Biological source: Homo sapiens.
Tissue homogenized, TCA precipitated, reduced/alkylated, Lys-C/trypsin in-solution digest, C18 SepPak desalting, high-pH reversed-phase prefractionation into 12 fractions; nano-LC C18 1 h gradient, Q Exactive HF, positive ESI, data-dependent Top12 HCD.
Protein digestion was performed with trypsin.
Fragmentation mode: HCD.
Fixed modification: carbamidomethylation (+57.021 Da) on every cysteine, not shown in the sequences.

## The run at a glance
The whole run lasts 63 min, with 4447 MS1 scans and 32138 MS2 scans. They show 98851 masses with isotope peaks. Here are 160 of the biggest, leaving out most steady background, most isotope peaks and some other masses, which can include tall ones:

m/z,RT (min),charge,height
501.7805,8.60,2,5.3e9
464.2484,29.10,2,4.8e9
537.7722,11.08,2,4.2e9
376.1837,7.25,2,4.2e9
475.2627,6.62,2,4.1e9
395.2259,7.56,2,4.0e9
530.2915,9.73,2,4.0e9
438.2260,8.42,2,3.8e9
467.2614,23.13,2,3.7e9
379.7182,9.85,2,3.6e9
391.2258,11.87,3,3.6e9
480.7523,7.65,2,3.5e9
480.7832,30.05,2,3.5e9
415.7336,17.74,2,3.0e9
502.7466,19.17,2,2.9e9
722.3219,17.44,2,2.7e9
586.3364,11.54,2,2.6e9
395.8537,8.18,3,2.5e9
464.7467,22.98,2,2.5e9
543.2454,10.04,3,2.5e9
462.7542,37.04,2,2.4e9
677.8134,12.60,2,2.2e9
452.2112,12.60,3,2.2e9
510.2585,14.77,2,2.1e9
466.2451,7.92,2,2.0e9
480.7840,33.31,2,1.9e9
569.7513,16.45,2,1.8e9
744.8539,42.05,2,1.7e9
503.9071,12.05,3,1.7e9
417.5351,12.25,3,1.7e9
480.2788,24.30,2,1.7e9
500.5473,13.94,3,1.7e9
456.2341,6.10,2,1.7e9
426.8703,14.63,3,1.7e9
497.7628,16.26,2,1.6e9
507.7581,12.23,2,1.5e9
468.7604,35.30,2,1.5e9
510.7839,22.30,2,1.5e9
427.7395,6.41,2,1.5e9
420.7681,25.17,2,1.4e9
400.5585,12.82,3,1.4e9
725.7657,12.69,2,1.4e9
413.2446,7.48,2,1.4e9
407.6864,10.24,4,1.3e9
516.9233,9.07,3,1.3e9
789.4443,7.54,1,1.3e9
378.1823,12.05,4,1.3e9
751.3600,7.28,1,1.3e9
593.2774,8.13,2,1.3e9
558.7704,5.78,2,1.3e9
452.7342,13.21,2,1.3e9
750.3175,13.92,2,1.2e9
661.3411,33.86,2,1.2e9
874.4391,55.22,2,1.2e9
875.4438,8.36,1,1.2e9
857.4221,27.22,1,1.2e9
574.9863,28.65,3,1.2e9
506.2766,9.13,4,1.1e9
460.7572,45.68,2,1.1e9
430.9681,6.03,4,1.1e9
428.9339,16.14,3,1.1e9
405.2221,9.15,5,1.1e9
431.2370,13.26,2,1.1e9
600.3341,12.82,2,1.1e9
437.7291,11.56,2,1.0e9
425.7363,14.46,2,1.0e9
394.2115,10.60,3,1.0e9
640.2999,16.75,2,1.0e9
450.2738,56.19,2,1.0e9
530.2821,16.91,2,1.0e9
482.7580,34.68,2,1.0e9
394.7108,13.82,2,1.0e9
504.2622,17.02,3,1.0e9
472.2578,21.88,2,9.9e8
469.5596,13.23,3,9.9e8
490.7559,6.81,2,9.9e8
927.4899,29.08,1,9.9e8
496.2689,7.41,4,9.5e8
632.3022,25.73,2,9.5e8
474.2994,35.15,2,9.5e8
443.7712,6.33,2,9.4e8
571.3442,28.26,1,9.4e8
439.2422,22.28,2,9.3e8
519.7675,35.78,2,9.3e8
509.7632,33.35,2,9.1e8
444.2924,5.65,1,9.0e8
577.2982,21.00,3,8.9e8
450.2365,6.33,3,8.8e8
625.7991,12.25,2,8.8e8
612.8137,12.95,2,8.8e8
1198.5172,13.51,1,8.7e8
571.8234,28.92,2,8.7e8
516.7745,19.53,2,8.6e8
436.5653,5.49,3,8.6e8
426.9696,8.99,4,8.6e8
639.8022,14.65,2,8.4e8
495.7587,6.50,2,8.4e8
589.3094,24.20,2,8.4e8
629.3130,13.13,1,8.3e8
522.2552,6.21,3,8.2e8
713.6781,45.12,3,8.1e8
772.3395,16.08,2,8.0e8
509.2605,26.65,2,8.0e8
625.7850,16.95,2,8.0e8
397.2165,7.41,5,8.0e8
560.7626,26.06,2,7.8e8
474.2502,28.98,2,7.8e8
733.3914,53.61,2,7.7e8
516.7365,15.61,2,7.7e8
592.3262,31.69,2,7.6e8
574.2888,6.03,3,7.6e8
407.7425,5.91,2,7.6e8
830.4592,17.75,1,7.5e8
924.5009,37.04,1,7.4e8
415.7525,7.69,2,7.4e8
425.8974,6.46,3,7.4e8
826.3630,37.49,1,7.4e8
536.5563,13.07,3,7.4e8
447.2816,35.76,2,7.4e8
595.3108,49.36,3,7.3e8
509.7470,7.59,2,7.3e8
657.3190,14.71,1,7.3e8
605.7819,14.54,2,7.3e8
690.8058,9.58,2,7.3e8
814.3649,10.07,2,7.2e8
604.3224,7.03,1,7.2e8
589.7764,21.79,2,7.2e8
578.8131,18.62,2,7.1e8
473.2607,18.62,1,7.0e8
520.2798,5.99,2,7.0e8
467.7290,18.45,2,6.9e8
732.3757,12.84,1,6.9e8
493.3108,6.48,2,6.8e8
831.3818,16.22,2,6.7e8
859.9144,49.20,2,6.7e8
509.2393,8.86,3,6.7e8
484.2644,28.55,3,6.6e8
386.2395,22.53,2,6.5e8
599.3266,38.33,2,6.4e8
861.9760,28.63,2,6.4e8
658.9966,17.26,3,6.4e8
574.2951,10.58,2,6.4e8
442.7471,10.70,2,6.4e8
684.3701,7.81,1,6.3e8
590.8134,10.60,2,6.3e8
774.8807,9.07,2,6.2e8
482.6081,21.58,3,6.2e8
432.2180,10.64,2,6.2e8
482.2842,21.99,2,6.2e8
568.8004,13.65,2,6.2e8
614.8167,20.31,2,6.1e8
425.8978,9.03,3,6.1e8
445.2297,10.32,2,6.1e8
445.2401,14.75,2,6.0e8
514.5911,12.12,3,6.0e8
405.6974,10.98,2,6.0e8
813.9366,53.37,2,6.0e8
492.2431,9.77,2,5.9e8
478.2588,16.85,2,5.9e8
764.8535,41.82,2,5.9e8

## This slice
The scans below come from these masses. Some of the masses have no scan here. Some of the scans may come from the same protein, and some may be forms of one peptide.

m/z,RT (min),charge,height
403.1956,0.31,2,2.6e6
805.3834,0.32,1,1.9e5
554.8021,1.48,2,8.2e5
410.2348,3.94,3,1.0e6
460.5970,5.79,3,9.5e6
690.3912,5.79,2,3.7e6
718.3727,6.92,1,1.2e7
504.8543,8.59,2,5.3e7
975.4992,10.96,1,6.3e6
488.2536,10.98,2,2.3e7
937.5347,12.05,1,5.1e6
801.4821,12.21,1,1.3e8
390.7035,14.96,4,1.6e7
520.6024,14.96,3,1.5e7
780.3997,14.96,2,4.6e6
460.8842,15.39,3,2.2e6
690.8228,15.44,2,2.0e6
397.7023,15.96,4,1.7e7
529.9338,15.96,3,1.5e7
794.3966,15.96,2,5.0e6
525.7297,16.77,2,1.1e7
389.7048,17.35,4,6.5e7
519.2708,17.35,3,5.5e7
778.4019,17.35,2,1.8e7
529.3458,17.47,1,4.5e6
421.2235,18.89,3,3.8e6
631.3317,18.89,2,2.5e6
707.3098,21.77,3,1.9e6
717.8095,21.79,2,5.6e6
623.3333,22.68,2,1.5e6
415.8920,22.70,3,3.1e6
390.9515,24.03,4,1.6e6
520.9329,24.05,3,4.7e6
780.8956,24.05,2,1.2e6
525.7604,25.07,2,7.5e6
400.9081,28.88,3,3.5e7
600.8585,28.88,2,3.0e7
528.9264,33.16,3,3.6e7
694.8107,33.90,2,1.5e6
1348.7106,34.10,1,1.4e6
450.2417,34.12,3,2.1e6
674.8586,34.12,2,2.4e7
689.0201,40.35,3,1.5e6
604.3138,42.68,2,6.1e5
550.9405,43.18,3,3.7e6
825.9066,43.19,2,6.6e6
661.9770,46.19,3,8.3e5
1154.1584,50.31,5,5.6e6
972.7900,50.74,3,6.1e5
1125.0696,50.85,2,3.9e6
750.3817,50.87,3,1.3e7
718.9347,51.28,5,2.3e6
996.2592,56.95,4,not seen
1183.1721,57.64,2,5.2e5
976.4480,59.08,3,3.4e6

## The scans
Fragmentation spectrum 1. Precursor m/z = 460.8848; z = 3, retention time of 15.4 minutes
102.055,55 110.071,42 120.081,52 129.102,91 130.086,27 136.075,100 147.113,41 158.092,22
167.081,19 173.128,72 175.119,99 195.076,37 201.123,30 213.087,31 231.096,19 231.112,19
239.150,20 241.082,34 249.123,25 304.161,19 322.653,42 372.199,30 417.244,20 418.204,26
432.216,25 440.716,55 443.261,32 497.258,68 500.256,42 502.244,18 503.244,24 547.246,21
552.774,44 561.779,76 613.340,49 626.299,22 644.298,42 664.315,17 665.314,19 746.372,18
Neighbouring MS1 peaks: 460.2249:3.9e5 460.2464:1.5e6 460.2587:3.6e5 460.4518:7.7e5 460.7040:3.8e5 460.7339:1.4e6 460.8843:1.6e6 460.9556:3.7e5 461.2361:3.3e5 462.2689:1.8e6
Annotation: 102.055 a1, 136.075 imm Y, 158.092 y1-NH3, 175.119 y1, 231.096 a2, 241.082 b2-H2O, 304.161 y2, 432.216 y3, 440.716 y6++, 497.258 y7++, 552.774 y8-H2O++, 561.779 y8++, 626.299 y9++
Ranking:
  EEELREYQER, very high, 99%
From: Eukaryotic translation initiation factor 3 subunit A (EIF3A, Q14152)

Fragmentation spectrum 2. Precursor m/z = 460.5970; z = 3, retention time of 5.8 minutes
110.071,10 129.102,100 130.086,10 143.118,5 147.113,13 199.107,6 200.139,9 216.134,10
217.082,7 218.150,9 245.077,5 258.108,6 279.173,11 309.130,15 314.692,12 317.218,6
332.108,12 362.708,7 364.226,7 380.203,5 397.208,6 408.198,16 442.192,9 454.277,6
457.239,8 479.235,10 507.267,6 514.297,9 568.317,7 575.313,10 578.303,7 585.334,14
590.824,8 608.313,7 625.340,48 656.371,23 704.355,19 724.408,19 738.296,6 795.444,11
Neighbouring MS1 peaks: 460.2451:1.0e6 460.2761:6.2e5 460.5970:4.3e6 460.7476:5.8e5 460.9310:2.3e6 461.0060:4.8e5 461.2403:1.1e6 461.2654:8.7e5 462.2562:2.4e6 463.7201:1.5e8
Annotation: 110.071 imm H, 129.102 y1-H2O, 130.086 y1-NH3, 147.113 y1, 200.139 b2, 218.150 y2, 258.108 int DAA, 309.130 int GNH, 317.218 y3, 362.708 y7++, 408.198 int VGNH, 454.277 y4, 514.297 b5, 568.317 y5, 585.334 b6, 590.824 y12++, 608.313 y6-NH3, 625.340 y6, 656.371 b7, 724.408 y7, 795.444 y8
Ranking:
  AKKDAAAVGNHVAK, very high, 99%
From: NEDD8-activating enzyme E1 regulatory subunit (NAE1, Q13564)

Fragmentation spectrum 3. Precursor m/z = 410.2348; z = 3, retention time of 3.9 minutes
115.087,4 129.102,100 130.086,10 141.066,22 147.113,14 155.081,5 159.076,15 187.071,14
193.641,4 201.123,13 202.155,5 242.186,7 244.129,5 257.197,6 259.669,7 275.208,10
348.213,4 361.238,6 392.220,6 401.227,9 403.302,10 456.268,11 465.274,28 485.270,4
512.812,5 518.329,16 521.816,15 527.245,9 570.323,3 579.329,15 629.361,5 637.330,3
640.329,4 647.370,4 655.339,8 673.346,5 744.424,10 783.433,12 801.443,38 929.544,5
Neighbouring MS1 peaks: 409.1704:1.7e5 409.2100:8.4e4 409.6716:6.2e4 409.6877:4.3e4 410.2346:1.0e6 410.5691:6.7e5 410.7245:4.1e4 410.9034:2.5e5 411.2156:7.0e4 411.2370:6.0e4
Annotation: -
Ranking: unassigned

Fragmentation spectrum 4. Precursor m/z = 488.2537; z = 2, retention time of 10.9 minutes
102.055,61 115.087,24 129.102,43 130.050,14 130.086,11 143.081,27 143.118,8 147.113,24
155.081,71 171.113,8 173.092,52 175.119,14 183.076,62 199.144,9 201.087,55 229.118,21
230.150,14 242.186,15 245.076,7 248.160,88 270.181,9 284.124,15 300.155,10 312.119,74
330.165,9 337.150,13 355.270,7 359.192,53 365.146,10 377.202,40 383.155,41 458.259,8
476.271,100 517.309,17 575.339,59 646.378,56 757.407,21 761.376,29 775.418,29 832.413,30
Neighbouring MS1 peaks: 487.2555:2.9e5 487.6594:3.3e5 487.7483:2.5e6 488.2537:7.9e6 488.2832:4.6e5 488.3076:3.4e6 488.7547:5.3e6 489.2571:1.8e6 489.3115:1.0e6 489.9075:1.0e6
Annotation: 102.055 a1, 129.102 y1-H2O, 130.086 y1-NH3, 143.118 int AV-CO, 147.113 y1, 171.113 int AV, 173.092 a2, 183.076 b2-H2O, 199.144 int VV, 201.087 b2, 229.118 int VE, 230.150 y2-H2O, 248.160 y2, 270.181 int AVV, 300.155 int EAV, 312.119 b3-H2O, 330.165 int VET, 359.192 y3-H2O, 377.202 y3, 383.155 b4-H2O, 458.259 y4-H2O, 476.271 y4, 575.339 y5, 646.378 y6, 757.407 y7-H2O, 775.418 y7
Ranking:
  EAEAVVETK, very high, 99%
From: Peptidyl-glycine alpha-amidating monooxygenase (PAM, P19021)

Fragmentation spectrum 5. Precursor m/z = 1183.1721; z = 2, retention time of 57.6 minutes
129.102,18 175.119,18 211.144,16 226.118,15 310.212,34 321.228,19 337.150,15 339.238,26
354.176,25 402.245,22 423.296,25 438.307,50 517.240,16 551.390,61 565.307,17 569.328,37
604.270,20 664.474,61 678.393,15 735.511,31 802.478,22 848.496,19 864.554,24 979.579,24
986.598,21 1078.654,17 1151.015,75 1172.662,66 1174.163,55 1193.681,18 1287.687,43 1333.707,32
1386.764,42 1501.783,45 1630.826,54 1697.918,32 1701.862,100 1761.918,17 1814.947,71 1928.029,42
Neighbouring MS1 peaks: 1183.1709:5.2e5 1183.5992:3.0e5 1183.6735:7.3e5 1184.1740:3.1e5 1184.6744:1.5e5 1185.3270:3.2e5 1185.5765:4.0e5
Annotation: 175.119 y1, 211.144 int PL, 310.212 int PLV, 321.228 b3-H2O, 339.238 b3, 402.245 y3, 423.296 int PLVI, 438.307 b4, 551.390 b5, 664.474 b6, 735.511 b7, 802.478 y7, 864.554 b8, 979.579 b9, 986.598 y9, 1078.654 b10, 1172.662 y11, 1174.163 p-H2O++, 1193.681 b11, 1287.687 y12, 1386.764 y13, 1501.783 y14, 1630.826 y15, 1701.862 y16, 1814.947 y17, 1928.029 y18
Ranking:
  KPLVIIAEDVDGEALSTLVLNR, very high, 99%
From: 60 kDa heat shock protein, mitochondrial (HSPD1, P10809)

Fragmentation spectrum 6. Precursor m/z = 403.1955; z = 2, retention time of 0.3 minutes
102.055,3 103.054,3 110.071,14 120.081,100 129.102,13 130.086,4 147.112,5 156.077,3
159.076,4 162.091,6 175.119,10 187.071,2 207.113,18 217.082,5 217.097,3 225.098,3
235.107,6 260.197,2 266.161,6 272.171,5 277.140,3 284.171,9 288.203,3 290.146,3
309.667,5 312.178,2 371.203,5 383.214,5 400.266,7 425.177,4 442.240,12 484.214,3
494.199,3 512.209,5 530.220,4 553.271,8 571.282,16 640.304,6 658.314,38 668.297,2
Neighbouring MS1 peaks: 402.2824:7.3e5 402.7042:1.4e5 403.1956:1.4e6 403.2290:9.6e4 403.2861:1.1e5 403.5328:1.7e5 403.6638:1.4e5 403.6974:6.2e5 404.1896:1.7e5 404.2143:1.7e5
Annotation: 102.055 imm E, 110.071 imm H, 120.081 imm F, 129.102 y1-H2O, 130.086 y1-NH3, 147.112 y1, 159.076 int AS, 207.113 a2, 217.082 int SE, 217.097 b2-H2O, 225.098 int SH, 235.107 b2, 266.161 y2-H2O, 277.140 y5-H2O++, 284.171 y2, 371.203 y3, 425.177 int EASH, 442.240 y4, 553.271 y5-H2O, 571.282 y5, 640.304 y6-H2O, 658.314 y6
Ranking:
  FSEASHK, very high, 99%
From: Dystonin (DST, Q03001)

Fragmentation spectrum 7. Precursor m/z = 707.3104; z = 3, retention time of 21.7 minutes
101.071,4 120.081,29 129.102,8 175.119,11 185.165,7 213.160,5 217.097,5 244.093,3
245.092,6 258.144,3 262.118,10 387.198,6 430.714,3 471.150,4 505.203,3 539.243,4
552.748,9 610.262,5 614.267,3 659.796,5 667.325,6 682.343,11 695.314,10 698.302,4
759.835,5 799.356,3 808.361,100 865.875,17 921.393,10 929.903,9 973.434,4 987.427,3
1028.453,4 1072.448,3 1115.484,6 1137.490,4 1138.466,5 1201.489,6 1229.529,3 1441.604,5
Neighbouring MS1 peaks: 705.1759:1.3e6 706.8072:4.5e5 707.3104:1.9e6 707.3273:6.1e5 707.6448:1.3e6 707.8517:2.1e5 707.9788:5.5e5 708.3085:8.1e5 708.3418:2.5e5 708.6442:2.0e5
Annotation: 101.071 imm Q, 120.081 imm F, 175.119 y1, 244.093 int QD, 245.092 b2-NH3, 262.118 b2, 387.198 y3, 430.714 y7++, 505.203 b4, 552.748 y9++, 610.262 y10++, 659.796 y11++, 695.314 y12++, 759.835 y13++, 799.356 y14-H2O++, 808.361 y14++, 865.875 y15++, 921.393 y16-NH3++, 929.903 y16++
Ranking:
  FNQDPEAVDEDRSTEPDR, very high, 99%
From: Arginyl-tRNA--protein transferase 1 (ATE1, O95260)

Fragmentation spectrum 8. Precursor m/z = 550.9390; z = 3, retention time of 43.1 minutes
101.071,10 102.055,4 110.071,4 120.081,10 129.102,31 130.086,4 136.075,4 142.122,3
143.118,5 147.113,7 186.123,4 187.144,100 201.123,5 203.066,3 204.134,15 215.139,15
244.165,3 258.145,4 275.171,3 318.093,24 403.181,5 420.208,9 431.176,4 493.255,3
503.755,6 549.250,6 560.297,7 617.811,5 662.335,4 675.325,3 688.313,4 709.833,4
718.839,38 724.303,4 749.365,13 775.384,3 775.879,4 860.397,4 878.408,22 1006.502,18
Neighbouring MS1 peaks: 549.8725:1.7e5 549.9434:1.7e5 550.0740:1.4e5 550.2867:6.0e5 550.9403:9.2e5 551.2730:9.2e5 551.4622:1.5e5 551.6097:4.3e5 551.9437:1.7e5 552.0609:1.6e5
Annotation: 102.055 imm E, 129.102 y1-H2O, 130.086 y1-NH3, 147.113 y1, 186.123 y2-H2O, 187.144 a2, 201.123 int LS, 203.066 int SD, 204.134 y2, 215.139 b2, 258.145 int KE, 318.093 int SDD, 403.181 y4-NH3, 420.208 y4, 431.176 int LSDD, 503.755 y9++, 549.250 y5, 560.297 y10++, 617.811 y11++, 662.335 y6, 675.325 y12++, 709.833 y13-H2O++, 718.839 y13++, 749.365 y7, 775.384 y14++, 775.879 y14++ isotope, 860.397 y8-H2O, 878.408 y8, 1006.502 y9
Ranking:
  TLSDDIKESLESEGK, very high, 99%
From: Arginyl-tRNA--protein transferase 1 (ATE1, O95260)

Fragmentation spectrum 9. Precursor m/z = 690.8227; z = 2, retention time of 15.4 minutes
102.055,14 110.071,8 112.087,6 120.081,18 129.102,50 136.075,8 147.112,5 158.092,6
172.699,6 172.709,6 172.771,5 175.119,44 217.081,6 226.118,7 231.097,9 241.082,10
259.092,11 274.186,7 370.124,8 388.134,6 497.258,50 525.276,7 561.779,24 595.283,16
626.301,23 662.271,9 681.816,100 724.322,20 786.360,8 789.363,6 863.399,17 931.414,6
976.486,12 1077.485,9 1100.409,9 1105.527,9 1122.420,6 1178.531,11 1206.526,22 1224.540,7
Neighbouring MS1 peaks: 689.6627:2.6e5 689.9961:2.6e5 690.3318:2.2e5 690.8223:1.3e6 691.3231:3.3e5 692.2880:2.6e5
The same neutral mass as scan 1, at another charge and at about the same time. The peaks in common include that scan's y1, y7++, y8++ and y9++.
Annotation: 102.055 a1, 112.087 imm R-NH3, 136.075 imm Y, 158.092 y1-NH3, 175.119 y1, 231.097 a2, 241.082 b2-H2O, 259.092 b2, 370.124 b3-H2O, 388.134 b3, 497.258 y7++, 561.779 y8++, 595.283 y4, 626.301 y9++, 681.816 p-H2O++, 724.322 y5, 786.360 b6, 863.399 y6-NH3, 931.414 b7-H2O, 976.486 y7-NH3, 1077.485 b8, 1105.527 y8-NH3, 1178.531 a9, 1206.526 b9
Ranking:
  EEELREYQER, very high, 99%
From: Eukaryotic translation initiation factor 3 subunit A (EIF3A, Q14152)

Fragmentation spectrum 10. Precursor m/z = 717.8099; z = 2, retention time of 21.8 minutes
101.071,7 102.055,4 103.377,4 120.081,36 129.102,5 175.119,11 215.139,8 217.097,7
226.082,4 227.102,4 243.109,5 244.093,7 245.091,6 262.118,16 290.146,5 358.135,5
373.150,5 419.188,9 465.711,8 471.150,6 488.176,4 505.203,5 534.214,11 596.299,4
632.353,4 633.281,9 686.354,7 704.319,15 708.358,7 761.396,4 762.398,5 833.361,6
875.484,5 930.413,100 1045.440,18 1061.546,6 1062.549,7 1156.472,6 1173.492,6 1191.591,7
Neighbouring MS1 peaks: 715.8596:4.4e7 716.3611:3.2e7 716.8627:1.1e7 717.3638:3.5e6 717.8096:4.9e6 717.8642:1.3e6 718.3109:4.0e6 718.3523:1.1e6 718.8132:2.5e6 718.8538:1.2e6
Compared with scan 7, the neutral mass is about 685.30 Da lighter. Recurring here: that scan's b2, b4 and y1. Shifted by that mass, divided by the ion's charge: scan 7's y14++ to 465.711 (y8++ here).
Annotation: 101.071 imm Q, 102.055 imm E, 120.081 imm F, 175.119 y1, 227.102 int PE, 243.109 int NQ, 244.093 int QD, 245.091 b2-NH3, 262.118 b2, 290.146 y2, 358.135 int NQD, 373.150 b3-NH3, 419.188 y3, 465.711 y8++, 488.176 b4-NH3, 505.203 b4, 534.214 y4, 633.281 y5, 704.319 y6, 833.361 y7, 930.413 y8, 1045.440 y9, 1156.472 y10-NH3, 1173.492 y10
Ranking:
  FNQDPEAVDEDR, very high, 99%
From: Arginyl-tRNA--protein transferase 1 (ATE1, O95260)

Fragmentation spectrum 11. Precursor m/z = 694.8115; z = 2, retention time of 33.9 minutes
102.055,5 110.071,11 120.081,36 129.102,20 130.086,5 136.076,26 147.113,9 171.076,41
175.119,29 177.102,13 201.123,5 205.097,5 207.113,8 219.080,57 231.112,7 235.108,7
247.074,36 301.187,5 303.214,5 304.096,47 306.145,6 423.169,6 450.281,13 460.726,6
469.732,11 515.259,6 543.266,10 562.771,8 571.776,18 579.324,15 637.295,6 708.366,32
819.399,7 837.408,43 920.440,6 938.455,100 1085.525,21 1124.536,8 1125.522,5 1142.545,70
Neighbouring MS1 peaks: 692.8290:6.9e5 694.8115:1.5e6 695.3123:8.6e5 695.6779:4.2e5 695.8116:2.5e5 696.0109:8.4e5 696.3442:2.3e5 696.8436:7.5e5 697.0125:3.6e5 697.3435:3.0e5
Annotation: 102.055 imm E, 120.081 imm F, 175.119 y1, 177.102 int GF-CO, 205.097 int GF, 219.080 a2, 247.074 b2, 303.214 y2, 304.096 b3, 306.145 int GFT, 450.281 y3, 460.726 y7-H2O++, 469.732 y7++, 543.266 y8++, 562.771 y9-H2O++, 571.776 y9++, 579.324 y4, 637.295 y10++, 708.366 y5, 819.399 y6-H2O, 837.408 y6, 920.440 y7-H2O, 938.455 y7, 1085.525 y8, 1124.536 y9-H2O, 1125.522 y9-NH3, 1142.545 y9
Ranking:
  DMGFTEEEFKR, very high, 99%
From: Adenosine deaminase (ADA, P00813)

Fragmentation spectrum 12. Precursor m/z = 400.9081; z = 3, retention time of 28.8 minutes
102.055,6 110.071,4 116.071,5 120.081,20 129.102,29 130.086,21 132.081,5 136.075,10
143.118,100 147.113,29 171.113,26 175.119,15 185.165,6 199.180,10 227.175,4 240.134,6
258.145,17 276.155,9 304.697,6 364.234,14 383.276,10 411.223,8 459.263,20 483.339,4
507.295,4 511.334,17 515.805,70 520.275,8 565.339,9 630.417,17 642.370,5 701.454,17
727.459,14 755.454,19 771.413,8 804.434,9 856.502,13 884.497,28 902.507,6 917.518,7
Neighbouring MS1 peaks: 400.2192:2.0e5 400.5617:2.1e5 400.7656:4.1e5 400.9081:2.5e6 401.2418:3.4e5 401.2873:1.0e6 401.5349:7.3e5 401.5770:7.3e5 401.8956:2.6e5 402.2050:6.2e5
Annotation: 102.055 imm E, 120.081 imm F, 129.102 y1-H2O, 130.086 y1-NH3, 143.118 a2, 147.113 y1, 171.113 b2, 199.180 int LL-CO, 227.175 int LL, 258.145 y2-H2O, 276.155 y2, 383.276 int LLR, 459.263 y7++, 507.295 y8-NH3++, 511.334 int LLRQ, 515.805 y8++, 520.275 y4, 565.339 y9++, 804.434 y6, 917.518 y7
Ranking:
  AVLLRQPFEK, very high, 99%
From: Alpha-1-syntrophin (SNTA1, Q13424)

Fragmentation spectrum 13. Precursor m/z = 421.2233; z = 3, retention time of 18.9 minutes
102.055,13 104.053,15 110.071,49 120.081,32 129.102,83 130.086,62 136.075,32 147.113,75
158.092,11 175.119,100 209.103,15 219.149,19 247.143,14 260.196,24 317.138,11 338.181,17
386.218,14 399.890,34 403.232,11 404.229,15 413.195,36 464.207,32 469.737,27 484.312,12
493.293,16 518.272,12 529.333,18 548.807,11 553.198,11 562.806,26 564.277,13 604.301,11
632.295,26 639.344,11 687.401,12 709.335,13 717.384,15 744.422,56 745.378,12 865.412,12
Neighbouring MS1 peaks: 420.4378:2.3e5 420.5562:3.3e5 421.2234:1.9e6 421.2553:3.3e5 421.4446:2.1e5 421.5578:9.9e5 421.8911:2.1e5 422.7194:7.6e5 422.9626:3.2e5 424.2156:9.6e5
Annotation: 102.055 imm E, 104.053 imm M, 129.102 y1-H2O, 130.086 y1-NH3, 147.113 y1, 260.196 y2, 399.890 p-CH4SO+++, 484.312 y4-NH3, 493.293 y8++, 548.807 y9-H2O++
Ranking:
  M(+15.99)ENDRVQLLK, high, 90%
From: Guanylate-binding protein 1 (GBP1, P32455)

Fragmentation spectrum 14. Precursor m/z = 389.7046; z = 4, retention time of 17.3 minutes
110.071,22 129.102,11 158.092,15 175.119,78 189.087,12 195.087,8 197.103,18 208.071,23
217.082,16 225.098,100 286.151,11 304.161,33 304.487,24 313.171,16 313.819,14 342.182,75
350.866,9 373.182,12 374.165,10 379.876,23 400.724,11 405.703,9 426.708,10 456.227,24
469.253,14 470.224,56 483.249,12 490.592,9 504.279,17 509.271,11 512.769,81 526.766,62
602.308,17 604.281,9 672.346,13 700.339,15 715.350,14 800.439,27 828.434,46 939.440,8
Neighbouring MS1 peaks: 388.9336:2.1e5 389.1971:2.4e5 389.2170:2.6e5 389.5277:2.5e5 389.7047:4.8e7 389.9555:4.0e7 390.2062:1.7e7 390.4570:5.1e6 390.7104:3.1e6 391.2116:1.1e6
Annotation: 110.071 imm H, 158.092 y1-NH3, 175.119 y1, 189.087 int SE-CO, 197.103 a2, 217.082 int SE, 225.098 b2, 286.151 y2-H2O, 304.161 y2, 313.819 b7+++, 373.182 y3-H2O, 374.165 y3-NH3, 405.703 b6++, 470.224 b7++, 504.279 y4, 509.271 y8++, 526.766 b8++, 602.308 y9++, 939.440 b7
Ranking:
  SHKWDRELISER, very high, 99%
From: Hemopexin (HPX, P02790)

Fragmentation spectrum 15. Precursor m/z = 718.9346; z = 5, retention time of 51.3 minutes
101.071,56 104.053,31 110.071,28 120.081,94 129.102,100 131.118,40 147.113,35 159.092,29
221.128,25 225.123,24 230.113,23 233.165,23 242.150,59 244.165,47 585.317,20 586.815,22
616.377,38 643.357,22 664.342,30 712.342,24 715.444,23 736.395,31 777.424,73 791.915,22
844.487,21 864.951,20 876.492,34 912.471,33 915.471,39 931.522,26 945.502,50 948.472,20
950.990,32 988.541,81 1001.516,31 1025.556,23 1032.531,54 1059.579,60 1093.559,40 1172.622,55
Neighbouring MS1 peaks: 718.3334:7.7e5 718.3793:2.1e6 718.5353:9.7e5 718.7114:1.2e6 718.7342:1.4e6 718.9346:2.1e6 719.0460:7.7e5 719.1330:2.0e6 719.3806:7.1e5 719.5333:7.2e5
Annotation: 101.071 imm Q, 104.053 imm M, 110.071 imm H, 120.081 imm F, 129.102 y1-H2O, 147.113 y1, 159.092 imm W, 225.123 b2-NH3, 230.113 int TQ, 242.150 b2, 244.165 y2, 586.815 y10++, 643.357 y11++, 736.395 y12++, 791.915 y13-NH3++, 864.951 y14++, 912.471 y8, 915.471 y15++, 950.990 y16++, 1001.516 y17++, 1025.556 y9, 1172.622 y10
Ranking:
  LQSECHPDTCTQMTATEQWIFLCAAHKTPK at M+1, high, 90%
From: MOB-like protein phocein (MOB4, Q9Y3A3)

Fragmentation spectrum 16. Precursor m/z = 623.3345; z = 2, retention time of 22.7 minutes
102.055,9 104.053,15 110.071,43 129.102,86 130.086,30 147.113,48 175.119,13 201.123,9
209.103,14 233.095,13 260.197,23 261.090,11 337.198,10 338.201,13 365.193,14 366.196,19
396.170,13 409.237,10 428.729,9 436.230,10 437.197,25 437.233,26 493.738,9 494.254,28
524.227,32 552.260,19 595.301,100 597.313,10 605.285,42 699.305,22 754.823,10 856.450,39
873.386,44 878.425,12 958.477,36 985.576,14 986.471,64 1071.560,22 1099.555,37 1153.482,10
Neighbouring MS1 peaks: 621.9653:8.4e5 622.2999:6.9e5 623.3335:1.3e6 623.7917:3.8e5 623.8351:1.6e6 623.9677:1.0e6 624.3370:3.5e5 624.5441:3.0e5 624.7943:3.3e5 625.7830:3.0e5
Annotation: 102.055 imm E, 104.053 imm M, 129.102 y1-H2O, 130.086 y1-NH3, 147.113 y1, 233.095 a2, 260.197 y2, 261.090 b2, 437.197 b7++, 493.738 b8++, 873.386 b7, 958.477 a8, 985.576 y8, 986.471 b8, 1071.560 a9, 1099.555 b9
Ranking:
  MENDRVQLLK, high, 90%
From: Guanylate-binding protein 1 (GBP1, P32455)

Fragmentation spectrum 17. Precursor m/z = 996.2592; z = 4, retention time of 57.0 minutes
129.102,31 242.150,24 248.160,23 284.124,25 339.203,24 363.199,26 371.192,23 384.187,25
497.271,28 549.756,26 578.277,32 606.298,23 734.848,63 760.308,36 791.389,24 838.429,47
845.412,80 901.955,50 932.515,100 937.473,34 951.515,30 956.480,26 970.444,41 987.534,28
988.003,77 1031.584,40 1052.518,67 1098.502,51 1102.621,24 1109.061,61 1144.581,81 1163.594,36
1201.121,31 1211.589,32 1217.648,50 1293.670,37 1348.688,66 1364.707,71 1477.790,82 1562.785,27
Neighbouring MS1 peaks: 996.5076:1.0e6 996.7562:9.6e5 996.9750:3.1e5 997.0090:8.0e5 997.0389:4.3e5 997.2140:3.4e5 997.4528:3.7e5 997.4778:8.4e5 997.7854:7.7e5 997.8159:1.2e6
Annotation: 129.102 y1-H2O, 242.150 int IQ, 248.160 y2, 339.203 int PIQ, 371.192 int LQE, 549.756 b9++, 606.298 b10++, 734.848 b12++, 760.308 b6, 791.389 b13++, 845.412 y15++, 901.955 y16++, 937.473 y17++, 970.444 b8, 988.003 y18++, 1052.518 y19++, 1098.502 b9, 1109.061 y20++, 1144.581 y21++, 1201.121 y22++, 1211.589 b10
Ranking:
  EEREDTPIQLQELLALETALGGQCVDRQEVAEITK, high, 90%
From: Telethonin (TCAP, O15273)

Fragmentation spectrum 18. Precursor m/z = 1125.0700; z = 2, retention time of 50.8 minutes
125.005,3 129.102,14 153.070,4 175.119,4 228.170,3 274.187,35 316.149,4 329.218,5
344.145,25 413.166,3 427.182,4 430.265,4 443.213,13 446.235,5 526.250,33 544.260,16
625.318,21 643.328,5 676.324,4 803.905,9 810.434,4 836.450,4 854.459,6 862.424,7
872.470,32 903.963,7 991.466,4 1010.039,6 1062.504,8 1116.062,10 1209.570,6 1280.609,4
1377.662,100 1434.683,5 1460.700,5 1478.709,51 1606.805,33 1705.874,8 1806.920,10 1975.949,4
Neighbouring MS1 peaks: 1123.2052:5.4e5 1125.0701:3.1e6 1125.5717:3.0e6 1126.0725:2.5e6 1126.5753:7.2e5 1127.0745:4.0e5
Annotation: 175.119 y1, 228.170 int VK, 274.187 y2, 316.149 a3, 329.218 int TVK, 344.145 b3, 430.265 int TVKT, 443.213 b4, 446.235 y4, 526.250 b5-H2O, 544.260 b5, 625.318 b6-H2O, 643.328 b6, 676.324 y6, 803.905 y15++, 854.459 b8-H2O, 862.424 y8, 872.470 b8, 903.963 y17++, 991.466 y9, 1010.039 y19++, 1062.504 y10, 1116.062 p-H2O++, 1209.570 y11, 1280.609 y12, 1377.662 y13, 1460.700 y14-H2O, 1478.709 y14, 1606.805 y15, 1705.874 y16, 1806.920 y17, 1975.949 b19
Ranking:
  DDLVTVKTPAFAESVTEGDVR, very high, 99%
From: Dihydrolipoyllysine-residue succinyltransferase component of 2-oxoglutarate dehydrogenase complex, mitochondrial (DLST, P36957)

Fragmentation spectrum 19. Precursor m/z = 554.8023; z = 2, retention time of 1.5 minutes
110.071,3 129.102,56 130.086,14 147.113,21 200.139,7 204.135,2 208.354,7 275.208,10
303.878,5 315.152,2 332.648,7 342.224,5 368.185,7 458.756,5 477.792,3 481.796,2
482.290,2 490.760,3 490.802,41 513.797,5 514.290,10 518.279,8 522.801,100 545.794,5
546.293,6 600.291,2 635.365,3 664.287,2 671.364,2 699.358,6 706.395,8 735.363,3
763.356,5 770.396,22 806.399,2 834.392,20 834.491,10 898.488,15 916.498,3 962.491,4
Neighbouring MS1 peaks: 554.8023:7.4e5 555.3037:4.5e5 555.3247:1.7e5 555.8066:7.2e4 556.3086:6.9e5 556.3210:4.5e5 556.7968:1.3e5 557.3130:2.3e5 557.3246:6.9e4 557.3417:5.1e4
Annotation: 129.102 y1-H2O, 130.086 y1-NH3, 147.113 y1, 275.208 y2, 332.648 b5++, 342.224 a3, 522.801 p-CH4SO++, 545.794 p-H2O++, 546.293 p-NH3++, 600.291 b5-CH4SO, 664.287 b5, 699.358 b6-CH4SO, 735.363 a6, 763.356 b6, 770.396 b7-CH4SO, 806.399 a7, 834.392 b7, 898.488 b8-CH4SO, 962.491 b8
Ranking:
  NRVM(+15.99)M(+15.99)VAKK, very high, 98%
From: Protein disulfide-isomerase A3 (PDIA3, P30101)

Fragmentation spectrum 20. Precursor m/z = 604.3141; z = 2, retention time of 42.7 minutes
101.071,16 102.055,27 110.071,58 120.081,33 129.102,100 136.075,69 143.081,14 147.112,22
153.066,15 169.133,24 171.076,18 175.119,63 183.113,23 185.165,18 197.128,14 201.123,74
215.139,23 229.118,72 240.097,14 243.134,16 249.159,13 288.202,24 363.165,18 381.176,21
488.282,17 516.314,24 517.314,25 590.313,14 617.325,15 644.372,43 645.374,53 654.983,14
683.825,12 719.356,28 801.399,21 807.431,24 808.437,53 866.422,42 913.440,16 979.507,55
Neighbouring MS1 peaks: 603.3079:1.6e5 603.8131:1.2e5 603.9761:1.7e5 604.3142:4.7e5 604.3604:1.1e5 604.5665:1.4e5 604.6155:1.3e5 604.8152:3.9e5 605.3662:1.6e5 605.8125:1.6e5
Annotation: 102.055 imm E, 120.081 imm F, 129.102 y1-H2O, 147.112 y1, 201.123 a2, 229.118 b2, 590.313 y5, 719.356 y6, 866.422 y7, 979.507 y8
Ranking:
  VELFENLSEK, very high, 99%
From: Dystonin (DST, Q03001)

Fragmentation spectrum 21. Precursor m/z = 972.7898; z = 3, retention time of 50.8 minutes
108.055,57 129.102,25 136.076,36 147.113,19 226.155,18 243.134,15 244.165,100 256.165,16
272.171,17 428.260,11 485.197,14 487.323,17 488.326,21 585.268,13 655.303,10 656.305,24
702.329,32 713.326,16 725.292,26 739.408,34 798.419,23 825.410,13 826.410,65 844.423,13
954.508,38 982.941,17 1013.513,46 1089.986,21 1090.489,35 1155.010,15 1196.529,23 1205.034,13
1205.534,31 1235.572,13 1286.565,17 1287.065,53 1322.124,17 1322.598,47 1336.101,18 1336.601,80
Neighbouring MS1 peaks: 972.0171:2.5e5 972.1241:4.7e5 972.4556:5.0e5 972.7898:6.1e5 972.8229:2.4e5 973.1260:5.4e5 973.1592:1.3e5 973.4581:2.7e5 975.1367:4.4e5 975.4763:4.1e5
Annotation: -
Ranking: unknown

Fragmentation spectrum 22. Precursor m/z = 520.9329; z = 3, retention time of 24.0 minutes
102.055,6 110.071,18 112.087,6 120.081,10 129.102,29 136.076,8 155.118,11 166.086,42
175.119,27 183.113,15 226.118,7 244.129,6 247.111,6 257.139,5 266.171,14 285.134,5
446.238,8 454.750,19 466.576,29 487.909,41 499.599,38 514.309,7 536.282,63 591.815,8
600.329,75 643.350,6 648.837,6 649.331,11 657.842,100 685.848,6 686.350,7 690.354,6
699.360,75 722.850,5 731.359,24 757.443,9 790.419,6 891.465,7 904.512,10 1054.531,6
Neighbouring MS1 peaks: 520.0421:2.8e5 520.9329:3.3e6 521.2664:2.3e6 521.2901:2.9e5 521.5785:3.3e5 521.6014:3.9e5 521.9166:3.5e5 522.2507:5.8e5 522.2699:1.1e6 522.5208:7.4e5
Annotation: 102.055 imm E, 112.087 imm R-NH3, 120.081 imm F, 136.076 imm Y, 175.119 y1, 183.113 b2-CH4SO, 244.129 int DK, 247.111 b2, 266.171 y4++, 446.238 y7-NH3++, 454.750 y7++, 487.909 y11+++, 499.599 p-CH4SO+++, 514.309 y4-NH3, 536.282 y8++, 591.815 y9-NH3++, 600.329 y9++, 643.350 y5-NH3, 648.837 y10-H2O++, 649.331 y10-NH3++, 657.842 y10++, 699.360 y11-CH4SO++, 722.850 y11-NH3++, 731.359 y11++, 790.419 y6-NH3, 891.465 y7-NH3, 1054.531 y8-NH3
Ranking:
  VM(+15.99)DKYTFELSRR, very high, 99%
From: Vitamin D-binding protein (GC, P02774)

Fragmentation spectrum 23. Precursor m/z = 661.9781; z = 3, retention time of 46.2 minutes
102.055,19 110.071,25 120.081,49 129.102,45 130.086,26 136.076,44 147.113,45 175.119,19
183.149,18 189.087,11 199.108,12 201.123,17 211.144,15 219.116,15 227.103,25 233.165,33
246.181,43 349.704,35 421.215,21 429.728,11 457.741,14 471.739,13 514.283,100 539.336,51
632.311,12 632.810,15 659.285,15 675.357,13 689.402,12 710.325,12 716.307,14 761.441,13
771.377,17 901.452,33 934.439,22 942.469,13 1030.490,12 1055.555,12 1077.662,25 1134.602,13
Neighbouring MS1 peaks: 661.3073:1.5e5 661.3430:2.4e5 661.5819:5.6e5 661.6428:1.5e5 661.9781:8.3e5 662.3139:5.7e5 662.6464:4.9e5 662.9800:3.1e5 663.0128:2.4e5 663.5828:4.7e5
Annotation: -
Ranking: no reliable match

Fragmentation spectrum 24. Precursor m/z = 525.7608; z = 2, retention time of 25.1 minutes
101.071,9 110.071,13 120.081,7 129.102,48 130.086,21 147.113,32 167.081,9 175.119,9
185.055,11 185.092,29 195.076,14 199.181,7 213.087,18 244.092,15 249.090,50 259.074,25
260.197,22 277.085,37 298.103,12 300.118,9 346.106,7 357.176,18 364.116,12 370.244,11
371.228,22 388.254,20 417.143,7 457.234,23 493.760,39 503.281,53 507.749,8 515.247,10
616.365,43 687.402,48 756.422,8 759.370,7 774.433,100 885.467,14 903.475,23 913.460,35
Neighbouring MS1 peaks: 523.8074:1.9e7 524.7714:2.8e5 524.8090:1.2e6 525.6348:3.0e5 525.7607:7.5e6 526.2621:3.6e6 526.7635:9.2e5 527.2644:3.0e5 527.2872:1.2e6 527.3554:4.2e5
Annotation: 101.071 imm Q, 129.102 y1-H2O, 130.086 y1-NH3, 147.113 y1, 213.087 b2-CH4SO, 244.092 int DQ, 249.090 a2, 259.074 b2-H2O, 260.197 y2, 277.085 b2, 300.118 b3-CH4SO, 346.106 b3-H2O, 357.176 int LDQ, 364.116 b3, 370.244 y3-H2O, 371.228 y3-NH3, 388.254 y3, 417.143 b4-H2O, 493.760 p-CH4SO++, 503.281 y4, 616.365 y5, 687.402 y6, 756.422 y7-H2O, 774.433 y7, 885.467 y8-H2O, 903.475 y8
Ranking:
  M(+15.99)ESALDQLK, very high, 99%
From: Transaldolase (TALDO1, P37837)

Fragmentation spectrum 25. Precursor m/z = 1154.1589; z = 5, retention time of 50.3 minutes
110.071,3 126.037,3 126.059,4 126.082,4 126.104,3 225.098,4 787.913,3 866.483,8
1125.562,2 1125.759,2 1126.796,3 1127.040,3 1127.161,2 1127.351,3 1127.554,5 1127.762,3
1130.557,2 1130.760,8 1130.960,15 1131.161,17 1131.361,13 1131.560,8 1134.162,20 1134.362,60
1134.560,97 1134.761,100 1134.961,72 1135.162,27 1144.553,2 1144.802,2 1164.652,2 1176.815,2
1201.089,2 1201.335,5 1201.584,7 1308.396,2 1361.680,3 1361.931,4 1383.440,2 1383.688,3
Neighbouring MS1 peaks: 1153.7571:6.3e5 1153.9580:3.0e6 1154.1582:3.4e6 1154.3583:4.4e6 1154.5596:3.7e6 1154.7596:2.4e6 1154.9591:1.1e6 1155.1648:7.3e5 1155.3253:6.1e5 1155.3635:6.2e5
Annotation: -
Ranking: unknown

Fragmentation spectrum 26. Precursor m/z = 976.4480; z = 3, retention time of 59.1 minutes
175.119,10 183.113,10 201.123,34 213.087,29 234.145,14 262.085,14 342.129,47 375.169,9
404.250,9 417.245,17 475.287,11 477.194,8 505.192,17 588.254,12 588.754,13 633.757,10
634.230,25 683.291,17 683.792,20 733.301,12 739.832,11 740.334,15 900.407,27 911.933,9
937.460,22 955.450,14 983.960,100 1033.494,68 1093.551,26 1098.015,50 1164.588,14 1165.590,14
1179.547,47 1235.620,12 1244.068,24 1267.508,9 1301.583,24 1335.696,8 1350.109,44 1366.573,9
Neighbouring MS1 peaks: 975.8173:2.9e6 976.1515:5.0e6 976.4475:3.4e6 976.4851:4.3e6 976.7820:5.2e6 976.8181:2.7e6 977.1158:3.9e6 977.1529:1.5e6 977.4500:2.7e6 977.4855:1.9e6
Annotation: 175.119 y1, 201.123 a2, 213.087 int PD, 342.129 int PDE, 417.245 y3, 505.192 int PDEY, 634.230 int PDEYE, 733.301 b6, 900.407 y22+++, 911.933 y14++, 955.450 y15++, 983.960 y16++, 1033.494 y17++, 1098.015 y18++, 1179.547 y19++, 1244.068 y20++, 1301.583 y21++, 1350.109 y22++
Ranking:
  EVPDEYEVGSFMEEVRQELEDLER, high, 90%
From: Dickkopf-related protein 3 (DKK3, Q9UBP4)

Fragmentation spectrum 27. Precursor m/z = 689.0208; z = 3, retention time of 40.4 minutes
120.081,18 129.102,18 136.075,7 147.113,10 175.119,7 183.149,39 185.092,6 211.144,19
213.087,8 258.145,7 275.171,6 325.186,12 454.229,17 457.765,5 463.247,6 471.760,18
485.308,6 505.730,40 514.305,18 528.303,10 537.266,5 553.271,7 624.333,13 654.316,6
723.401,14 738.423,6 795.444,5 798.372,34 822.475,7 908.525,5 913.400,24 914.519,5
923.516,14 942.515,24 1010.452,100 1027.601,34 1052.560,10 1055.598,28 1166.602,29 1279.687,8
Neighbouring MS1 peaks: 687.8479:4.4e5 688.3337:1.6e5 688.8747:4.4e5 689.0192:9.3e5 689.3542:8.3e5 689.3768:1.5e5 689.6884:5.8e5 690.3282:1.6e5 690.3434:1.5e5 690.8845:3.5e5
Annotation: 120.081 imm F, 175.119 y1, 183.149 int PL-CO, 185.092 int PD-CO, 211.144 int PL, 213.087 int PD, 325.186 int PLN, 454.229 int EPLN, 463.247 b8-NH3++, 471.760 b8++, 505.730 y10++, 528.303 b9++, 553.271 y5, 654.316 y6, 738.423 b6, 798.372 y8, 913.400 y9, 914.519 a8, 942.515 b8, 1010.452 y10, 1027.601 a9, 1055.598 b9
Ranking:
  KREPLNFGIPDGSTGFSSR, high, 90%
From: Receptor-binding cancer antigen expressed on SiSo cells (EBAG9, O00559)

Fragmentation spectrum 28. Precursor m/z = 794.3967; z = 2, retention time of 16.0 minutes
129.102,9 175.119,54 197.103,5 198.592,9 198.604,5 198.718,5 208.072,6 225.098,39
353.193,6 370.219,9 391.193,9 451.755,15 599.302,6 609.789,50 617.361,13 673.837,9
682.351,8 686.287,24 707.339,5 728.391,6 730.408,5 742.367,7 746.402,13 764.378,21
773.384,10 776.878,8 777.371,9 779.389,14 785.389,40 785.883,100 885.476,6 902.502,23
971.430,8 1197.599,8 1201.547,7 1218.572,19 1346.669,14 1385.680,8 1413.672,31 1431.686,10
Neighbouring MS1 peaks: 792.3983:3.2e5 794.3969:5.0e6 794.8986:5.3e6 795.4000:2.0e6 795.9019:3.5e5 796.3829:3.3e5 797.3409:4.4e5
Compared with scan 14, the neutral mass is about 31.99 Da heavier. Shared peaks include scan 14's b2 and y1. Moved by the same mass: that scan's b7 to 971.430.
Annotation: 175.119 y1, 197.103 a2, 225.098 b2, 353.193 b3, 391.193 y3, 451.755 y7++, 599.302 b9++, 609.789 y9-NH3++, 617.361 y5, 673.837 y10-NH3++, 682.351 y10++, 686.287 b5, 707.339 b11++, 728.391 y6-H2O, 742.367 y11-NH3++, 746.402 y6, 785.389 p-H2O++, 785.883 p-NH3++, 885.476 y7-NH3, 902.502 y7, 971.430 b7, 1197.599 b9, 1218.572 y9-NH3, 1346.669 y10-NH3, 1385.680 a11, 1413.672 b11
Ranking:
  SHKW(+31.99)DRELISER, high, 90%
From: Hemopexin (HPX, P02790)

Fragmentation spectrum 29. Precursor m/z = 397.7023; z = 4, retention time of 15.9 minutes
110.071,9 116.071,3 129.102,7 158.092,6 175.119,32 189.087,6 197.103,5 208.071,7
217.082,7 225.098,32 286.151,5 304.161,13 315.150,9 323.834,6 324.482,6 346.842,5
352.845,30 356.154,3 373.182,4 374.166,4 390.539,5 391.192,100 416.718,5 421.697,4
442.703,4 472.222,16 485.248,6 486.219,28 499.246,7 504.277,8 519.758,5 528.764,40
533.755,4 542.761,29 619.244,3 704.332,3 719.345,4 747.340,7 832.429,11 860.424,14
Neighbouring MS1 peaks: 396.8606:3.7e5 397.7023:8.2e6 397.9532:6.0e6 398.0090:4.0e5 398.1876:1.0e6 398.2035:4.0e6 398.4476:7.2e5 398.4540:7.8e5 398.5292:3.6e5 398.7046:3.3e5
Same neutral mass as scan 28, in a different charge state and at about the same time. Shared peaks include that scan's b2, y1 and y3.
Annotation: 110.071 imm H, 158.092 y1-NH3, 175.119 y1, 189.087 int SE-CO, 197.103 a2, 217.082 int SE, 225.098 b2, 286.151 y2-H2O, 304.161 y2, 324.482 b7+++, 373.182 y3-H2O, 374.166 y3-NH3, 391.192 y3, 421.697 b6++, 486.219 b7++, 504.277 y4, 533.755 b8-H2O++, 542.761 b8++, 619.244 int W(+31.99)DRE
Ranking:
  SHKW(+31.99)DRELISER, high, 85%
From: Hemopexin (HPX, P02790)

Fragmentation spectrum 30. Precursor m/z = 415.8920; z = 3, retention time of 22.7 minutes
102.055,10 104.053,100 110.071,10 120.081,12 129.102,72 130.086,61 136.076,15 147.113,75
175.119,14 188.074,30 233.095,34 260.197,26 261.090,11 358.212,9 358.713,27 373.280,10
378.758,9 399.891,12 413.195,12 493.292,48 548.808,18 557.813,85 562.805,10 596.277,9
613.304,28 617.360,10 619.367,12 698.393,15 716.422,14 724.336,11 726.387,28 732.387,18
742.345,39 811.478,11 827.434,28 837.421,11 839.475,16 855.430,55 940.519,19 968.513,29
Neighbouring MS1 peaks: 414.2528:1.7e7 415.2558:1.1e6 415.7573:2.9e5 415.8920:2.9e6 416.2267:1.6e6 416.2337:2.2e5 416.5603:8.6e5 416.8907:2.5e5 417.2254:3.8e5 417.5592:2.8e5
The same neutral mass as scan 16, in a different charge state and at about the same time. The peaks in common include scan 16's b2, y1 and y2.
Annotation: 102.055 imm E, 104.053 imm M, 129.102 y1-H2O, 130.086 y1-NH3, 147.113 y1, 233.095 a2, 260.197 y2, 261.090 b2, 373.280 y3, 378.758 y6++, 493.292 y8++, 548.808 y9-H2O++, 557.813 y9++
Ranking:
  MENDRVQLLK, very high, 99%
From: Guanylate-binding protein 1 (GBP1, P32455)

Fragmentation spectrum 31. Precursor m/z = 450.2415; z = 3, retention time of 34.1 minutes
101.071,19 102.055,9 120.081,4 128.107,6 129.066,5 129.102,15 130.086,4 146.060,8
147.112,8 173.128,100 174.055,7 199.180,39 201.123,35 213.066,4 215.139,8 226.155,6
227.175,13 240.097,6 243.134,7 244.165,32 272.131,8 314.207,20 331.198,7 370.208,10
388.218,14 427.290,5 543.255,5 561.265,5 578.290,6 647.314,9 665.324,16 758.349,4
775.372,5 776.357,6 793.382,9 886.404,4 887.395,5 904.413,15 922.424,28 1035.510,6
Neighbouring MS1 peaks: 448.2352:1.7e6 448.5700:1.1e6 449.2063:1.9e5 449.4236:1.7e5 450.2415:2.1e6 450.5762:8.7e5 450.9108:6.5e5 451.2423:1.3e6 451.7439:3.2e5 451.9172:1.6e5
Annotation: 101.071 imm Q, 102.055 imm E, 129.102 y1-H2O, 130.086 y1-NH3, 147.112 y1, 173.128 a2, 199.180 int II-CO, 201.123 b2, 215.139 int IE-CO, 226.155 y2-H2O, 227.175 int II, 243.134 int IE, 244.165 y2, 314.207 b3, 331.198 y3, 370.208 y4-H2O, 388.218 y4, 427.290 b4, 561.265 y5-NH3, 578.290 y5, 647.314 y6-H2O, 665.324 y6, 775.372 y7-H2O, 776.357 y7-NH3, 793.382 y7, 904.413 y8-H2O, 922.424 y8, 1035.510 y9
Ranking:
  TVIIEQSW(+3.99)GSPK, high, 90%
From: 60 kDa heat shock protein, mitochondrial (HSPD1, P10809)

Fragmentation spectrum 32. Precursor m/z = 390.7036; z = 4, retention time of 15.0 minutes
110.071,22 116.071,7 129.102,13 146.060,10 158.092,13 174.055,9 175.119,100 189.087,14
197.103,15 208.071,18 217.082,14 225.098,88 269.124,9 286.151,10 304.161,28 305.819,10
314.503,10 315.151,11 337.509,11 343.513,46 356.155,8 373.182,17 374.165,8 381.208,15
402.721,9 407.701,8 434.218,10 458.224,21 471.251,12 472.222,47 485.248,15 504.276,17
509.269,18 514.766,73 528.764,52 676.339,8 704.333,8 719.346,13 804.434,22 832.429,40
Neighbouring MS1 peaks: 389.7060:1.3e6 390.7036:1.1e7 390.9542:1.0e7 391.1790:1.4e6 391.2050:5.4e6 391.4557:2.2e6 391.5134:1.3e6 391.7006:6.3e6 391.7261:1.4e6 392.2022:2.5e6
Relative to scan 14, this peptide measures about 4.00 Da heavier. Shared peaks include that scan's b2, y1, y2, y4 and y8++. Shifted by that mass, divided by the ion's charge: scan 14's b6++ to 407.701, b7++ to 472.222, b7+++ to 315.151, b8++ to 528.764.
Annotation: 110.071 imm H, 158.092 y1-NH3, 175.119 y1, 189.087 int SE-CO, 197.103 a2, 217.082 int SE, 225.098 b2, 286.151 y2-H2O, 304.161 y2, 315.151 b7+++, 373.182 y3-H2O, 374.165 y3-NH3, 407.701 b6++, 472.222 b7++, 504.276 y4, 509.269 y8++, 528.764 b8++
Ranking:
  SHKW(+3.99)DRELISER, high, 90%
From: Hemopexin (HPX, P02790)

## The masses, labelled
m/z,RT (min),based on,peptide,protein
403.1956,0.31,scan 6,FSEASHK,DST
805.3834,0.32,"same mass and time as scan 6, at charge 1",FSEASHK,DST
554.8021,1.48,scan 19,NRVM(+15.99)M(+15.99)VAKK,PDIA3
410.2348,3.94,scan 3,no label,-
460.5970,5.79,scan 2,AKKDAAAVGNHVAK,NAE1
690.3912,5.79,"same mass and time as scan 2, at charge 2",AKKDAAAVGNHVAK,NAE1
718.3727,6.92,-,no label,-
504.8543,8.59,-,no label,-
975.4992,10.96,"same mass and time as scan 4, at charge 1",EAEAVVETK,PAM
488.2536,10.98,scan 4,EAEAVVETK,PAM
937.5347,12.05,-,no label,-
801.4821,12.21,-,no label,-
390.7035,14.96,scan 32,SHKW(+3.99)DRELISER,HPX
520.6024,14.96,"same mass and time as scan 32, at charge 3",SHKW(+3.99)DRELISER,HPX
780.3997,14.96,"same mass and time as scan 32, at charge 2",SHKW(+3.99)DRELISER,HPX
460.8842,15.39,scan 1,EEELREYQER,EIF3A
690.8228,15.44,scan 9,EEELREYQER,EIF3A
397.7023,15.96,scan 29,SHKW(+31.99)DRELISER,HPX
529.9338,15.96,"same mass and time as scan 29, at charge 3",SHKW(+31.99)DRELISER,HPX
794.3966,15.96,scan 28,SHKW(+31.99)DRELISER,HPX
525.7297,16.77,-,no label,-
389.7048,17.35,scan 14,SHKWDRELISER,HPX
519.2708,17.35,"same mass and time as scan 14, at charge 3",SHKWDRELISER,HPX
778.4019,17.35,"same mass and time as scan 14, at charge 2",SHKWDRELISER,HPX
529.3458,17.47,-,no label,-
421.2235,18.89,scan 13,M(+15.99)ENDRVQLLK,GBP1
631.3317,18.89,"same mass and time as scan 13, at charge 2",M(+15.99)ENDRVQLLK,GBP1
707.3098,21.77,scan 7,FNQDPEAVDEDRSTEPDR,ATE1
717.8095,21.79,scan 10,FNQDPEAVDEDR,ATE1
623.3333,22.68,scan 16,MENDRVQLLK,GBP1
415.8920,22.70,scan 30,MENDRVQLLK,GBP1
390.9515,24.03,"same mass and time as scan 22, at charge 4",VM(+15.99)DKYTFELSRR,GC
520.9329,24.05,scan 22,VM(+15.99)DKYTFELSRR,GC
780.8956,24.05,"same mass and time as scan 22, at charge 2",VM(+15.99)DKYTFELSRR,GC
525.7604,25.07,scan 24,M(+15.99)ESALDQLK,TALDO1
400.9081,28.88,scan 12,AVLLRQPFEK,SNTA1
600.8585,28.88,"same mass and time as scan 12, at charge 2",AVLLRQPFEK,SNTA1
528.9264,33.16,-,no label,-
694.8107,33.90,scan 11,DMGFTEEEFKR,ADA
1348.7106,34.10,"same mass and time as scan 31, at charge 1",TVIIEQSW(+3.99)GSPK,HSPD1
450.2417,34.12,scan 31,TVIIEQSW(+3.99)GSPK,HSPD1
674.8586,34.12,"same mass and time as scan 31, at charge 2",TVIIEQSW(+3.99)GSPK,HSPD1
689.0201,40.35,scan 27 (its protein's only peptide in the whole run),KREPLNFGIPDGSTGFSSR,EBAG9 (rests on one peptide)
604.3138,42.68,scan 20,VELFENLSEK,DST
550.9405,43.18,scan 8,TLSDDIKESLESEGK,ATE1
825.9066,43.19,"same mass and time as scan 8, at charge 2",TLSDDIKESLESEGK,ATE1
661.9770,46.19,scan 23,no label,-
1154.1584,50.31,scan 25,no label,-
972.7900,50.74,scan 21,no label,-
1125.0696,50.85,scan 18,DDLVTVKTPAFAESVTEGDVR,DLST
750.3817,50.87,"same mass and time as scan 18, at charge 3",DDLVTVKTPAFAESVTEGDVR,DLST
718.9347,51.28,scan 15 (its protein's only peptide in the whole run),LQSECHPDTCTQMTATEQWIFLCAAHKTPK at M+1,MOB4 (rests on one peptide)
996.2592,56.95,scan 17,EEREDTPIQLQELLALETALGGQCVDRQEVAEITK,TCAP
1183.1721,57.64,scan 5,KPLVIIAEDVDGEALSTLVLNR,HSPD1
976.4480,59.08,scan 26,EVPDEYEVGSFMEEVRQELEDLER,DKK3

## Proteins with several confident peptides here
- Scans 5 and 31: 2 peptides of 60 kDa heat shock protein, mitochondrial (HSPD1, P10809). These scans cover residues 61-72 and 269-290 of its 573 residues.
- Scans 6 and 20: 2 peptides of Dystonin (DST, Q03001). These scans cover residues 4247-4253 and 4268-4277 of its 7570 residues.
- Scans 7, 8 and 10: 3 peptides of Arginyl-tRNA--protein transferase 1 (ATE1, O95260). These scans cover residues 142-156 and 453-470 of its 518 residues.